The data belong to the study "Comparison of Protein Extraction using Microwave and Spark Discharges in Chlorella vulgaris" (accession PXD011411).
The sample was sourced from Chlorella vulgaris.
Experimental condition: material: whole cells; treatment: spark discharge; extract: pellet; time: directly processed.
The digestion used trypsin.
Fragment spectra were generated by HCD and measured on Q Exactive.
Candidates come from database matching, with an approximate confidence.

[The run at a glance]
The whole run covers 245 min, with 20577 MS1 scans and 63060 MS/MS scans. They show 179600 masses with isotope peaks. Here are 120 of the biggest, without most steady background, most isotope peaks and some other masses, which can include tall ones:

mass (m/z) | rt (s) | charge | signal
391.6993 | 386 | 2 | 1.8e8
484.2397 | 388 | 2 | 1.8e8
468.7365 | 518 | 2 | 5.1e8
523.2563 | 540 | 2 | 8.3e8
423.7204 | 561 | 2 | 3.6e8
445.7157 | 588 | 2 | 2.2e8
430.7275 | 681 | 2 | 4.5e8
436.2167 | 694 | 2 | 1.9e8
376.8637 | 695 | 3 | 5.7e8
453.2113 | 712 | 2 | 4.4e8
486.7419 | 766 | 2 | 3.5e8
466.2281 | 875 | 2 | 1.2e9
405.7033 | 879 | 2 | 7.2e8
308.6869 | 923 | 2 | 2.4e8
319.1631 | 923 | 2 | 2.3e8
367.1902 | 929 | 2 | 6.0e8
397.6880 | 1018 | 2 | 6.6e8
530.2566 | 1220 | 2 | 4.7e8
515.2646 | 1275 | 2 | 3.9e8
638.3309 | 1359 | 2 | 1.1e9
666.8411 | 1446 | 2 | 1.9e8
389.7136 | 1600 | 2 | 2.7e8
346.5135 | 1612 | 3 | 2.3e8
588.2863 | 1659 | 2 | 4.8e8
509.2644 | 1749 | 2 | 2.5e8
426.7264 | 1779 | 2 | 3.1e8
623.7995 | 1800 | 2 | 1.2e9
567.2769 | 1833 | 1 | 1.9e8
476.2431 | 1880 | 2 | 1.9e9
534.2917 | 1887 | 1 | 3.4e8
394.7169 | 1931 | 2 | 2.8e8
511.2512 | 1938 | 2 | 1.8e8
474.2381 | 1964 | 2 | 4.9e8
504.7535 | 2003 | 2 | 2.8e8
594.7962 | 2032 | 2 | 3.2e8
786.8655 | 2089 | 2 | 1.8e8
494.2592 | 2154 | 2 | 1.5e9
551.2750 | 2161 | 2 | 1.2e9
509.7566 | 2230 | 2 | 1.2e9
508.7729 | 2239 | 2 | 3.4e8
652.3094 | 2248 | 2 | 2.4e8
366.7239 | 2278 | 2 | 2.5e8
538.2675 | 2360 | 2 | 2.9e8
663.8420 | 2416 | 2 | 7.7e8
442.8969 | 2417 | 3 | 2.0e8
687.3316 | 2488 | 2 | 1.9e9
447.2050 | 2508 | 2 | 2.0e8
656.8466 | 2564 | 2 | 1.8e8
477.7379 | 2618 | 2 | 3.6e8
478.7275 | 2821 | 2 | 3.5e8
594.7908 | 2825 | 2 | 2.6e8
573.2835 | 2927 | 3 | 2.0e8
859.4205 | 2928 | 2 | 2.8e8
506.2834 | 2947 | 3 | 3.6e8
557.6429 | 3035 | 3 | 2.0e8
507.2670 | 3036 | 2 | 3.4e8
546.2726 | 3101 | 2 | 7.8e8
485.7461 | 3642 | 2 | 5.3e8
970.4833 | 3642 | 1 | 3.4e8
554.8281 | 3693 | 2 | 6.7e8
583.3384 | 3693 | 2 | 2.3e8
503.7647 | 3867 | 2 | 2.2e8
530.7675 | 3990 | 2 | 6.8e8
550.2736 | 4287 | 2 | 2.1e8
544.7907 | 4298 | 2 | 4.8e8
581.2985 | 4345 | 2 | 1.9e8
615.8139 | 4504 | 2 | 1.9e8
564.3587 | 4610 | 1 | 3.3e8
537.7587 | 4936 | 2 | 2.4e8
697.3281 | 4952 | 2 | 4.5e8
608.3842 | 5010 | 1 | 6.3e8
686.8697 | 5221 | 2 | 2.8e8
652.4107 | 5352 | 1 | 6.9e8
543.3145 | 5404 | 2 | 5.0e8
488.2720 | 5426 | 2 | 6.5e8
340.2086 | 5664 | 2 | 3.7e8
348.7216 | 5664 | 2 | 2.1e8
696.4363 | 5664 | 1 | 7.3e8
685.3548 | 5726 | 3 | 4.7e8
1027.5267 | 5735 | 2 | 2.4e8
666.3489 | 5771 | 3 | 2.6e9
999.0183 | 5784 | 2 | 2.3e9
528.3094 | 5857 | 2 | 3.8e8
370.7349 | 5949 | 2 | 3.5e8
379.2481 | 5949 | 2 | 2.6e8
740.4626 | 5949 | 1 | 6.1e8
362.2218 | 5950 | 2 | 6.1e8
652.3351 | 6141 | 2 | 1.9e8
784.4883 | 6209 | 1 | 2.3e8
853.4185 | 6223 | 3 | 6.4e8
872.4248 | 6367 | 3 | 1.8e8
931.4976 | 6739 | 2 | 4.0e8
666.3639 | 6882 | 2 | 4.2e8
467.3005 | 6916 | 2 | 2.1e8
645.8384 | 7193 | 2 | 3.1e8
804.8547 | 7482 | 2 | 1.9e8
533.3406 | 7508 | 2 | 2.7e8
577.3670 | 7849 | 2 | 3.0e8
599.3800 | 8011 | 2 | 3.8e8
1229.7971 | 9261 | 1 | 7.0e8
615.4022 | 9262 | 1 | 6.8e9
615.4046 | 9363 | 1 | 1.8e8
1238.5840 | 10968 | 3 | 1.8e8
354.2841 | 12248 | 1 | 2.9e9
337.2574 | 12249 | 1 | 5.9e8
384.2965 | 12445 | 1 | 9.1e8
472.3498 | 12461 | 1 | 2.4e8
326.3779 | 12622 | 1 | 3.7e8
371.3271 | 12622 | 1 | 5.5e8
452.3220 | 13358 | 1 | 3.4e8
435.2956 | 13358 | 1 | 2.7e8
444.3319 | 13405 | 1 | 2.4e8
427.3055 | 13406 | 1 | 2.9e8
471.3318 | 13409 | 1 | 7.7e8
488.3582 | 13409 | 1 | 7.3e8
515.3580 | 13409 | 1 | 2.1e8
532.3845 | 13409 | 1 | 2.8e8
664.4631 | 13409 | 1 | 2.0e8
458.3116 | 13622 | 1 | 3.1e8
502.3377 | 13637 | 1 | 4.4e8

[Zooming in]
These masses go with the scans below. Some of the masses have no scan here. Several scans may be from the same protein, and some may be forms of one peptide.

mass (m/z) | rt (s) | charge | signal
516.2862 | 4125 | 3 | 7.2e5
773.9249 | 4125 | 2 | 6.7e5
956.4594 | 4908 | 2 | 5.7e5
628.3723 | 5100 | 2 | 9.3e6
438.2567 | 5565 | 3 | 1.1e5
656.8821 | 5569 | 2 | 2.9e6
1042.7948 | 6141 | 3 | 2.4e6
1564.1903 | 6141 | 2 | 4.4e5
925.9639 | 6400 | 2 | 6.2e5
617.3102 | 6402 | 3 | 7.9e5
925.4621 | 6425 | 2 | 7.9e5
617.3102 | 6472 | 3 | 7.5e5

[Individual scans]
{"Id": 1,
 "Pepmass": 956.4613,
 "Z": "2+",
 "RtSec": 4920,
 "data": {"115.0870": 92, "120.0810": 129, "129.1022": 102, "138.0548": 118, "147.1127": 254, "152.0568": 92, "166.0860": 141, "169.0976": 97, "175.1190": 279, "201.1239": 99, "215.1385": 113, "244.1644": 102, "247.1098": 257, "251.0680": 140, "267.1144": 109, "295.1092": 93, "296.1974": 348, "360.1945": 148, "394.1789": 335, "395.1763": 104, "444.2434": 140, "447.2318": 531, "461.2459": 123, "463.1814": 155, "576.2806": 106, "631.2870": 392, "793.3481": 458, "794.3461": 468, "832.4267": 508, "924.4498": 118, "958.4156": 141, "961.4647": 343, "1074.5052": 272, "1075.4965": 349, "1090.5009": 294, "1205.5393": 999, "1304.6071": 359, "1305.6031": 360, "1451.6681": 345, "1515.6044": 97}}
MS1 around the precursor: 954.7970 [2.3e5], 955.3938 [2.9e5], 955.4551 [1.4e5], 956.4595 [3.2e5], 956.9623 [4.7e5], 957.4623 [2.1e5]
Peptide matches:
1) LTVM[Oxidation]FVDEEGQTVSGQR | 0.99
Fragment assignments: [(1205.54, "y11"), (447.23, "y4"), (832.43, "y8"), (1305.60, "y12 iso1"), (1304.61, "y12"), (296.20, "b3-H2O"), (1451.67, "y13"), (961.46, "y9"), (394.18, "internal VM[Oxidation]F"), (1090.50, "y10"), (175.12, "y1"), (247.11, "internal VM[Oxidation]"), (360.19, "y3"), (120.08, "immonium F"), (461.25, "b4"), (215.14, "b2"), (267.11, "internal M[Oxidation]F-CO"), (201.12, "internal TV"), (295.11, "internal M[Oxidation]F")]

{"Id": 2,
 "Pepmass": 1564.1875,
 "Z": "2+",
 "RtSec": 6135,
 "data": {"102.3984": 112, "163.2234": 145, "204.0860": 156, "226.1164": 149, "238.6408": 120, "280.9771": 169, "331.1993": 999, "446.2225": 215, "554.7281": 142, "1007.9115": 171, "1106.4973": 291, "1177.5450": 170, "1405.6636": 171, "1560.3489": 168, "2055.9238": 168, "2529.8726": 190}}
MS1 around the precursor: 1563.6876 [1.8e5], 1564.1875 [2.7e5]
Peptide matches:
1) TEGSSADEAEAGESGAALSDLAGSM[Oxidation]QQLDPSK isolated at M+2 | 0.60
Fragment assignments: [(331.20, "y3"), (1106.50, "y10"), (446.22, "y4"), (1405.66, "y13"), (1177.55, "y11")]

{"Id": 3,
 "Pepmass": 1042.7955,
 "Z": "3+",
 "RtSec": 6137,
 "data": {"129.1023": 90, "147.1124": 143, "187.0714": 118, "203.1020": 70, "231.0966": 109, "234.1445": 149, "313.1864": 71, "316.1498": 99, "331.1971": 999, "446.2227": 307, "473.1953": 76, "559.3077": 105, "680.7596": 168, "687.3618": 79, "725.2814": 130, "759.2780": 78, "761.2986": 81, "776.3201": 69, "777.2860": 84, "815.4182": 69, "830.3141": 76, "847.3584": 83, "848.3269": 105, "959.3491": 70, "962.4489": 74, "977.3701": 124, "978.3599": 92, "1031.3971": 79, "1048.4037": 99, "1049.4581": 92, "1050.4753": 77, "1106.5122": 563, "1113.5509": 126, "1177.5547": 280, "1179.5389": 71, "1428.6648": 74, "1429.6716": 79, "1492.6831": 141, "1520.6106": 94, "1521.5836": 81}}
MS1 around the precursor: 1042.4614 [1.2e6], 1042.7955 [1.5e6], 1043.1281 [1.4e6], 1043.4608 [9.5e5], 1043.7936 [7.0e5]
Peptide matches:
1) TEGSSADEAEAGESGAALSDLAGSM[Oxidation]QQLDPSK isolated at M+1 | 0.99
Fragment assignments: [(331.20, "y3"), (1106.51, "y10"), (446.22, "y4"), (1177.55, "y11"), (234.14, "y2"), (147.11, "y1"), (1492.68, "y14"), (1113.55, "y11-CH4SO"), (977.37, "b10"), (187.07, "internal EG"), (231.10, "b2"), (559.31, "y5"), (848.33, "b9"), (1048.40, "b11"), (316.15, "internal LSD"), (1520.61, "b17"), (129.10, "y1-H2O"), (777.29, "b8"), (687.36, "y6"), (759.28, "b8-H2O"), (830.31, "b9-H2O"), (962.45, "y8"), (313.19, "y3-H2O"), (203.10, "a2"), (959.35, "b10-H2O"), (815.42, "y7")]

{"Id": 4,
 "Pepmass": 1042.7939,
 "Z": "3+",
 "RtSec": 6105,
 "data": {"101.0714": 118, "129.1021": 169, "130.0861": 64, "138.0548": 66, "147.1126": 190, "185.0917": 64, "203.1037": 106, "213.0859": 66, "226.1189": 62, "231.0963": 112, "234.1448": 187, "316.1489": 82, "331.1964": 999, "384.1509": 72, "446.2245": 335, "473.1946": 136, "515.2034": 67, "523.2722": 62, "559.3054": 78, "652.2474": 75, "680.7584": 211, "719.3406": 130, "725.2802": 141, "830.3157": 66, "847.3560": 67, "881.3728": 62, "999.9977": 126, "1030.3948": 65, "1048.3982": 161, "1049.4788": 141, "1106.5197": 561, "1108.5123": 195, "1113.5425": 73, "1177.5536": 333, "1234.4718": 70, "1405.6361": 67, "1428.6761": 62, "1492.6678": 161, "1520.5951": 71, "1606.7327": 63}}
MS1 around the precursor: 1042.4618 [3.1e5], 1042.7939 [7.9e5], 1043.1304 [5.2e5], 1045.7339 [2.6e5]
Peptide matches:
1) TEGSSADEAEAGESGAALSDLAGSM[Oxidation]QQLDPSK isolated at M+1 | 0.90
Fragment assignments: [(331.20, "y3"), (1106.52, "y10"), (446.22, "y4"), (1177.55, "y11"), (147.11, "y1"), (234.14, "y2"), (129.10, "y1-H2O"), (1048.40, "b11"), (1492.67, "y14"), (1049.48, "y9"), (101.07, "immonium Q"), (231.10, "b2"), (203.10, "a2"), (316.15, "internal LSD"), (559.31, "y5"), (1520.60, "b17"), (1234.47, "b13"), (515.20, "b6-H2O"), (1405.64, "y13"), (213.09, "b2-H2O"), (830.32, "b9-H2O"), (1030.39, "b11-H2O"), (130.09, "y1-NH3"), (185.09, "internal PS")]

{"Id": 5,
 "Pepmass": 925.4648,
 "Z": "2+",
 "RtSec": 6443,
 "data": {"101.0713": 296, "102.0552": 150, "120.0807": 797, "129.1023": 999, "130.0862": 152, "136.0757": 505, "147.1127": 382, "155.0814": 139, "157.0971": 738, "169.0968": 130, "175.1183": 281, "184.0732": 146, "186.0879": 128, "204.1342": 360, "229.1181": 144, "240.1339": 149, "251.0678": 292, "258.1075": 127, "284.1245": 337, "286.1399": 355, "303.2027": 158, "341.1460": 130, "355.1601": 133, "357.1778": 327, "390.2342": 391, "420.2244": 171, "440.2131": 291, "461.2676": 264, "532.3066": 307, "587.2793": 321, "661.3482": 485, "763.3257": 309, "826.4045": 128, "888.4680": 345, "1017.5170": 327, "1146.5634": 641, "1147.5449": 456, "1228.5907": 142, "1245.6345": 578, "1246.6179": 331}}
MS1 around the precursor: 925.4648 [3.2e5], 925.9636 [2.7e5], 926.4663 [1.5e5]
Peptide matches:
1) GVEATFVEEQVEAASVGK | 0.99
Fragment assignments: [(129.10, "a2"), (120.08, "immonium F"), (157.10, "b2"), (1146.56, "y11"), (1245.63, "y12"), (661.35, "y7"), (390.23, "y4"), (147.11, "y1"), (204.13, "y2"), (286.14, "b3"), (888.47, "y9"), (1017.52, "y10"), (357.18, "b4"), (587.28, "b6-H2O"), (532.31, "y6"), (101.07, "immonium Q"), (440.21, "b5-H2O"), (461.27, "y5"), (303.20, "y3"), (130.09, "y1-NH3"), (102.06, "immonium E"), (229.12, "internal VE"), (258.11, "internal EQ")]

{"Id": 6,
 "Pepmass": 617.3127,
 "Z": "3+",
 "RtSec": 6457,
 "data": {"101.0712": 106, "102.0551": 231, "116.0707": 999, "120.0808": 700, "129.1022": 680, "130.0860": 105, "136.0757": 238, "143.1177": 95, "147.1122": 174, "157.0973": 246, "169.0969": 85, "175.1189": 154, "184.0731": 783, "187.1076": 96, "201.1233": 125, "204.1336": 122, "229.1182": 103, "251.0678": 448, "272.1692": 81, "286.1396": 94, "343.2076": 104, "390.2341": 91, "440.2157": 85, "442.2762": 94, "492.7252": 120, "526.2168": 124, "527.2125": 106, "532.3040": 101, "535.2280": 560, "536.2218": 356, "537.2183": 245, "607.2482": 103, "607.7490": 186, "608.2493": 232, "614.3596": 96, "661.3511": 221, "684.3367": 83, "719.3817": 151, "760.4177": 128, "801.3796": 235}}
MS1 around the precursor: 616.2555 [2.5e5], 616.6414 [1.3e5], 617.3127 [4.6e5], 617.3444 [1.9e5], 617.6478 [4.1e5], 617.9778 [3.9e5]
Same neutral mass as scan 5, at another charge and at about the same time. Recurring here: that scan's b2, b3, y1, y2, y4, y6 and y7.
Peptide matches:
1) GVEATFVEEQVEAASVGK | 0.90
Fragment assignments: [(120.08, "immonium F"), (129.10, "a2"), (157.10, "b2"), (102.06, "immonium E"), (661.35, "y7"), (147.11, "y1"), (760.42, "y8"), (204.13, "y2"), (101.07, "immonium Q"), (130.09, "y1-NH3"), (532.30, "y6"), (187.11, "y2-NH3"), (286.14, "b3"), (390.23, "y4"), (440.22, "b5-H2O")]

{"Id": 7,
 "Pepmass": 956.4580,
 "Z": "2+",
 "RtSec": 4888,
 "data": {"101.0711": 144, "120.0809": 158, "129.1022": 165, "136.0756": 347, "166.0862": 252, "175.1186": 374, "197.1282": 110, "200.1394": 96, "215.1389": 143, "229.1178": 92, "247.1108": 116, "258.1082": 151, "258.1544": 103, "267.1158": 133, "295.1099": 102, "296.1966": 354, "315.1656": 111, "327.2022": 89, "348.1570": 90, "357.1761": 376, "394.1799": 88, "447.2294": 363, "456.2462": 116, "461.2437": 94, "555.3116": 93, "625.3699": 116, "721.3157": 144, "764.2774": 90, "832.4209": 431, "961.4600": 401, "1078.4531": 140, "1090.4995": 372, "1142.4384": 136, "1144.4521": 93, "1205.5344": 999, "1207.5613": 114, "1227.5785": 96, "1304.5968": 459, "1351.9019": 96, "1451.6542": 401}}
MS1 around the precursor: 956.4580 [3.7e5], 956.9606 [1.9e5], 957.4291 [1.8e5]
The same precursor as scan 1. Recurring here: scan 1's y1, y4, y8, y9, y10, y11, y12 and y13.
Peptide matches:
1) LTVM[Oxidation]FVDEEGQTVSGQR | 0.99
Fragment assignments: [(1205.53, "y11"), (1304.60, "y12"), (832.42, "y8"), (961.46, "y9"), (1451.65, "y13"), (175.12, "y1"), (1090.50, "y10"), (447.23, "y4"), (296.20, "b3-H2O"), (120.08, "immonium F"), (101.07, "immonium Q"), (215.14, "b2"), (267.12, "internal M[Oxidation]F-CO"), (247.11, "internal VM[Oxidation]"), (197.13, "b2-H2O"), (295.11, "internal M[Oxidation]F"), (461.24, "b4"), (348.16, "internal TVM[Oxidation]"), (394.18, "internal VM[Oxidation]F")]

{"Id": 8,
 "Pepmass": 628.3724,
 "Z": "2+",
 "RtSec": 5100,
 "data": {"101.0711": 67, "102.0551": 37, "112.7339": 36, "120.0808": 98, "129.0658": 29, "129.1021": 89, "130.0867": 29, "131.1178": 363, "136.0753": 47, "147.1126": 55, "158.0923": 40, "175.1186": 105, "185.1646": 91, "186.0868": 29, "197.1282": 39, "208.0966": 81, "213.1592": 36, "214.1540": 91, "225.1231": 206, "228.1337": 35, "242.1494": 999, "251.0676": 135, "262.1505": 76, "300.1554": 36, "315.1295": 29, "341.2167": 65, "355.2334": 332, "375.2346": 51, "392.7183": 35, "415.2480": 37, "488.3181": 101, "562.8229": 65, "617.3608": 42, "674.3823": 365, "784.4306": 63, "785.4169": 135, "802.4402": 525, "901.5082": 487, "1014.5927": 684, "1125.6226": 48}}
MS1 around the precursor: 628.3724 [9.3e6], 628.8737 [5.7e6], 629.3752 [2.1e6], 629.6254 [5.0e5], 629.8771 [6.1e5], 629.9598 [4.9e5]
Peptide matches:
1) LQLVQGELLSR | 0.99
Fragment assignments: [(242.15, "b2"), (1014.59, "y9"), (802.44, "y7"), (901.51, "y8"), (674.38, "y6"), (355.23, "b3"), (225.12, "b2-NH3"), (785.42, "y7-NH3"), (175.12, "y1"), (488.32, "y4"), (185.16, "internal LV-CO"), (214.15, "a2"), (262.15, "y2"), (101.07, "immonium Q"), (562.82, "y10-H2O++"), (341.22, "internal QLV"), (784.43, "y7-H2O"), (375.23, "y3"), (1125.62, "y10-NH3"), (617.36, "y5"), (158.09, "y1-NH3"), (102.06, "immonium E"), (300.16, "internal GEL"), (213.16, "internal LV"), (228.13, "internal VQ"), (392.72, "y7-H2O++"), (186.09, "internal QG"), (315.13, "internal QGE")]

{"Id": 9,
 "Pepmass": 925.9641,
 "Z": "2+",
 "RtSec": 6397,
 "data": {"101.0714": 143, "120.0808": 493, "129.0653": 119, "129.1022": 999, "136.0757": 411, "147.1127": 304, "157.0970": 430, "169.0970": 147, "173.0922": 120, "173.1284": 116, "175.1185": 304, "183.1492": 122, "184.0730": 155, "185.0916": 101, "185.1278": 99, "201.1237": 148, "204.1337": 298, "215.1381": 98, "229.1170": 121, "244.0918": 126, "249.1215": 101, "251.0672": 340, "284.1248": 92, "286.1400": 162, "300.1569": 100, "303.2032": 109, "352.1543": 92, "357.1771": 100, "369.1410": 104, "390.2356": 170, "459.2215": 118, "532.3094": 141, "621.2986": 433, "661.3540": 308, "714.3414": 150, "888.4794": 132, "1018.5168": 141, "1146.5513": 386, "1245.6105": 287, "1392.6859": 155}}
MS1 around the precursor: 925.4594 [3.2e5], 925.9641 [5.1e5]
Peptide matches:
1) GVEATFVEEQVEAASVGK isolated at M+1 | 0.99
Fragment assignments: [(129.10, "a2"), (120.08, "immonium F"), (157.10, "b2"), (661.35, "y7"), (147.11, "y1"), (204.13, "y2"), (390.24, "y4"), (286.14, "b3"), (201.12, "internal VE-CO"), (101.07, "immonium Q"), (532.31, "y6"), (888.48, "y9"), (229.12, "internal VE"), (173.09, "internal AT"), (303.20, "y3"), (249.12, "internal TF"), (300.16, "internal VEA"), (357.18, "b4")]

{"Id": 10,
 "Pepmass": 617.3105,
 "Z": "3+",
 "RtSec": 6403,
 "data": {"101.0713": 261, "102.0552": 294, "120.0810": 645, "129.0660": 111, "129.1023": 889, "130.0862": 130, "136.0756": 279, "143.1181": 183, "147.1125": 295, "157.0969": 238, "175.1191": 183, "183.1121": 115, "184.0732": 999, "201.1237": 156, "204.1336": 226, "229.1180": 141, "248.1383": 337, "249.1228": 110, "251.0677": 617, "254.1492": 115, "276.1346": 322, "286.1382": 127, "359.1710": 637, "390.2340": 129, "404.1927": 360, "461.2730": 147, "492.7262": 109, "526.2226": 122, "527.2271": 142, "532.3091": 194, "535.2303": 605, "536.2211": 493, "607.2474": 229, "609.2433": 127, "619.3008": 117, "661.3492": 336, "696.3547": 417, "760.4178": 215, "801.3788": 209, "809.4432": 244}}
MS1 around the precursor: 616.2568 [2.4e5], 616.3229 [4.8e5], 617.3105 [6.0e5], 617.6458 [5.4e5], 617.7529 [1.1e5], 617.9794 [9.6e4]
The same neutral mass as scan 5, in a different charge state. Shared peaks include that scan's b2, b3, y1, y2, y4, y5, y6 and y7.
Peptide matches:
1) GVEATFVEEQVEAASVGK | 0.99
Fragment assignments: [(129.10, "a2"), (120.08, "immonium F"), (661.35, "y7"), (147.11, "y1"), (102.06, "immonium E"), (101.07, "immonium Q"), (157.10, "b2"), (204.13, "y2"), (760.42, "y8"), (532.31, "y6"), (461.27, "y5"), (130.09, "y1-NH3"), (390.23, "y4"), (286.14, "b3")]

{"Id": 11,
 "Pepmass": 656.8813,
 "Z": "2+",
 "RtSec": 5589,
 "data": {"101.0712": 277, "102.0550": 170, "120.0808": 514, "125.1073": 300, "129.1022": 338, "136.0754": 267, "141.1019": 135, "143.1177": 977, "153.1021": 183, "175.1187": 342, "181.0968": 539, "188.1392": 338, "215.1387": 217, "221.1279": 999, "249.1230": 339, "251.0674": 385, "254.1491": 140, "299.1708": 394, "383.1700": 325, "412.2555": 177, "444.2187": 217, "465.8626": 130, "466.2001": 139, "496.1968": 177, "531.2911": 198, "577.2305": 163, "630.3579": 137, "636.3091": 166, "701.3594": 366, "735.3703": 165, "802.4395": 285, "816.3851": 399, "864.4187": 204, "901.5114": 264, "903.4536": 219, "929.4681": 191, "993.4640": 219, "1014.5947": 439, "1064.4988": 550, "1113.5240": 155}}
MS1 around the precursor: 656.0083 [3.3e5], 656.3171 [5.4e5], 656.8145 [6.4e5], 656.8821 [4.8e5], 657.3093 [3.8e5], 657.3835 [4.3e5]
Peptide matches:
1) [Carbamidomethyl]-LQLVQGELLSR | 0.35
2) ANLIAARANSRR | 0.20
Fragment assignments for the first candidate: [(143.12, "a1"), (1014.59, "y9"), (299.17, "b2"), (175.12, "y1"), (802.44, "y7"), (101.07, "immonium Q"), (901.51, "y8"), (412.26, "b3"), (102.06, "immonium E")]

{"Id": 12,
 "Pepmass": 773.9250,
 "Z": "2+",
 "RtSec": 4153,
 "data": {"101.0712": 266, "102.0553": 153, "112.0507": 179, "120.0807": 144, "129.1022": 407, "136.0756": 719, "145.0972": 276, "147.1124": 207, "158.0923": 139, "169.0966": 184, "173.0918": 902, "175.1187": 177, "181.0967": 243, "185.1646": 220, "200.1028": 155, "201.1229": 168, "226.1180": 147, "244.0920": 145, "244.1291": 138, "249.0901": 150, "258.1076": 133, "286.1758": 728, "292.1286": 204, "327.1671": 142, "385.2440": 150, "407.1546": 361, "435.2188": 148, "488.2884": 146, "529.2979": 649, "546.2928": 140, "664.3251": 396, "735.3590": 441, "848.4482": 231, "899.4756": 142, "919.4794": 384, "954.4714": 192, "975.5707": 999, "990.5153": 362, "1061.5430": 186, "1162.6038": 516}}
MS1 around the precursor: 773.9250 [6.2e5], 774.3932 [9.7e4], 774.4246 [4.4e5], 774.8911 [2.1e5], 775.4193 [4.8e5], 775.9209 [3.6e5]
Peptide matches:
1) TALVTAAAIATQNSSK | 0.99
Fragment assignments: [(173.09, "b2"), (286.18, "b3"), (1162.60, "y12"), (735.36, "y7"), (129.10, "y1-H2O"), (664.33, "y6"), (919.48, "y9"), (990.52, "y10"), (145.10, "a2"), (101.07, "immonium Q"), (848.45, "y8"), (147.11, "y1"), (201.12, "internal VT"), (385.24, "b4"), (435.22, "y4"), (226.12, "internal TAA-H2O"), (244.13, "internal TAA")]

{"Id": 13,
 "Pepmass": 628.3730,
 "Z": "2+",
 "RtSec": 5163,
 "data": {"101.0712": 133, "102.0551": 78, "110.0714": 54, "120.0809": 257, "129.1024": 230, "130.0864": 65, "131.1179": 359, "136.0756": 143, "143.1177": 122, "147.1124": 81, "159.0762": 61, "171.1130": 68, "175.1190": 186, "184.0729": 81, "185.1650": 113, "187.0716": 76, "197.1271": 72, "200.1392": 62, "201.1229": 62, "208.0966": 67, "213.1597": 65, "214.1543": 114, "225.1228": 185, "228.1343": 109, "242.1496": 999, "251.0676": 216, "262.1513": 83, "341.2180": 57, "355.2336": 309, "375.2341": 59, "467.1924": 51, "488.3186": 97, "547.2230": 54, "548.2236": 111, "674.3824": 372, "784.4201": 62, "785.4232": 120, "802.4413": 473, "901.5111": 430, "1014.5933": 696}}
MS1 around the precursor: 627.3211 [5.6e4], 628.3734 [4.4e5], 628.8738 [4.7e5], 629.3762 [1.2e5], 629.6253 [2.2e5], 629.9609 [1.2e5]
The same precursor as scan 8. Shared peaks include scan 8's y1, y2, y3, y4, y6, y7, y8 and y9.
Peptide matches:
1) LQLVQGELLSR | 0.99
Fragment assignments: [(242.15, "b2"), (1014.59, "y9"), (802.44, "y7"), (901.51, "y8"), (674.38, "y6"), (355.23, "b3"), (175.12, "y1"), (225.12, "b2-NH3"), (101.07, "immonium Q"), (214.15, "a2"), (185.17, "internal LV-CO"), (228.13, "internal VQ"), (488.32, "y4"), (262.15, "y2"), (102.06, "immonium E"), (187.07, "internal GE"), (213.16, "internal LV"), (201.12, "internal LS"), (200.14, "internal VQ-CO"), (159.08, "internal GE-CO"), (375.23, "y3"), (341.22, "internal QLV")]

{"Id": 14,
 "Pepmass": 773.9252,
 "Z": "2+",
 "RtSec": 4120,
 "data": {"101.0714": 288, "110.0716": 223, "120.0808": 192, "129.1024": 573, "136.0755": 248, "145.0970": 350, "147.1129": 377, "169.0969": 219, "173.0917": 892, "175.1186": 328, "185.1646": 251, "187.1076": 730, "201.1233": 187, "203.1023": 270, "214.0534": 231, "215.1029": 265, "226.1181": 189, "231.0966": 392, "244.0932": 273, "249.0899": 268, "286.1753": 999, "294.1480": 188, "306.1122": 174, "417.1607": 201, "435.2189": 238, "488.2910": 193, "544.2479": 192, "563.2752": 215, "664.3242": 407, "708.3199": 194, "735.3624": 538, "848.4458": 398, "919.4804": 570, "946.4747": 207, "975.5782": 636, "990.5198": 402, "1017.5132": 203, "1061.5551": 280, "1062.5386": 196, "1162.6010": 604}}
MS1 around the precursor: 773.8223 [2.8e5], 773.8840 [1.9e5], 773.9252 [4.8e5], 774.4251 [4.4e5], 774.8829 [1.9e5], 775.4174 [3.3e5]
The same precursor as scan 12. Shared peaks include scan 12's y1, y4, y6, y7, y8, y9, y10 and y12.
Peptide matches:
1) TALVTAAAIATQNSSK | 0.99
Fragment assignments: [(286.18, "b3"), (173.09, "b2"), (1162.60, "y12"), (129.10, "y1-H2O"), (919.48, "y9"), (735.36, "y7"), (664.32, "y6"), (990.52, "y10"), (848.45, "y8"), (147.11, "y1"), (145.10, "a2"), (101.07, "immonium Q"), (1061.56, "y11"), (435.22, "y4"), (563.28, "y5"), (201.12, "internal VT")]

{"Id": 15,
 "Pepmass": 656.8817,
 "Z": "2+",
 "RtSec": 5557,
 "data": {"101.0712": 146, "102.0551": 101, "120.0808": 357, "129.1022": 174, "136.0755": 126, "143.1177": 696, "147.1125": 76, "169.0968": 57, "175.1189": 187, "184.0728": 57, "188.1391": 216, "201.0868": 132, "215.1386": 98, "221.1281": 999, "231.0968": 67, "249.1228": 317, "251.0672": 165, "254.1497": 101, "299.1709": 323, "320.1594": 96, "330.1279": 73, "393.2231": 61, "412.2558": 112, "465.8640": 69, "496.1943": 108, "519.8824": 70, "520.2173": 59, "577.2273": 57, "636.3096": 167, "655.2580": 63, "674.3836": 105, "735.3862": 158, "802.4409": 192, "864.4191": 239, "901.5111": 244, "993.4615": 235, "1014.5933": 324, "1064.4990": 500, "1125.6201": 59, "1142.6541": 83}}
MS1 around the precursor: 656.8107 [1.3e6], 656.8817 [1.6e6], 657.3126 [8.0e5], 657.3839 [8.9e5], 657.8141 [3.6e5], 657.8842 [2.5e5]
Relative to scan 13, the neutral mass is about 57.02 Da heavier. Shared peaks include scan 13's y1, y6, y7, y8 and y9. Moved by the same mass: that scan's b2 to 299.17, b3 to 412.26.
Peptide matches:
1) [Carbamidomethyl]-LQLVQGELLSR | 0.85
Fragment assignments: [(143.12, "a1"), (1014.59, "y9"), (299.17, "b2"), (901.51, "y8"), (802.44, "y7"), (175.12, "y1"), (101.07, "immonium Q"), (412.26, "b3"), (674.38, "y6"), (102.06, "immonium E"), (1142.65, "y10"), (1125.62, "y10-NH3")]

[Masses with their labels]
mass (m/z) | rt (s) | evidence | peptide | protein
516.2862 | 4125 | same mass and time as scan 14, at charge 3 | TALVTAAAIATQNSSK | Glycosyl hydrolase family 32 N-terminal domain-containing protein (A0A9D4TYH1)
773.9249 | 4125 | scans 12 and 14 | TALVTAAAIATQNSSK | Glycosyl hydrolase family 32 N-terminal domain-containing protein (A0A9D4TYH1)
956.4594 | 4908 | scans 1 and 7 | LTVM[Oxidation]FVDEEGQTVSGQR | Glycosyl hydrolase family 32 N-terminal domain-containing protein (A0A9D4TYH1)
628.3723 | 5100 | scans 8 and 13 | LQLVQGELLSR | Glycosyl hydrolase family 32 N-terminal domain-containing protein (A0A9D4TYH1)
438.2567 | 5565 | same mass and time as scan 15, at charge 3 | [Carbamidomethyl]-LQLVQGELLSR | Glycosyl hydrolase family 32 N-terminal domain-containing protein (A0A9D4TYH1)
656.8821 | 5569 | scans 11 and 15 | [Carbamidomethyl]-LQLVQGELLSR | Glycosyl hydrolase family 32 N-terminal domain-containing protein (A0A9D4TYH1)
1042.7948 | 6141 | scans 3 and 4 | TEGSSADEAEAGESGAALSDLAGSM[Oxidation]QQLDPSK isolated at M+1 | Uncharacterized protein (A0A9D4YTW5)
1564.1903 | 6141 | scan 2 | TEGSSADEAEAGESGAALSDLAGSM[Oxidation]QQLDPSK isolated at M+2 (uncertain) | Uncharacterized protein (A0A9D4YTW5), if the peptide is right
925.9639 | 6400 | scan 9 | GVEATFVEEQVEAASVGK isolated at M+1 | Glycosyl hydrolase family 32 N-terminal domain-containing protein (A0A9D4TYH1)
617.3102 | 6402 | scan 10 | GVEATFVEEQVEAASVGK | Glycosyl hydrolase family 32 N-terminal domain-containing protein (A0A9D4TYH1)
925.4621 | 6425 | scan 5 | GVEATFVEEQVEAASVGK | Glycosyl hydrolase family 32 N-terminal domain-containing protein (A0A9D4TYH1)
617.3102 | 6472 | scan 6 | GVEATFVEEQVEAASVGK | Glycosyl hydrolase family 32 N-terminal domain-containing protein (A0A9D4TYH1)

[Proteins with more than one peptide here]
- Scans 1, 5, 6, 7, 8, 9, 10, 12, 13, 14 and 15: 4 peptides of Glycosyl hydrolase family 32 N-terminal domain-containing protein (D9Q98_000488, A0A9D4TYH1). These scans cover residues 100-161 of its 612 residues. Scan 11 may belong here too.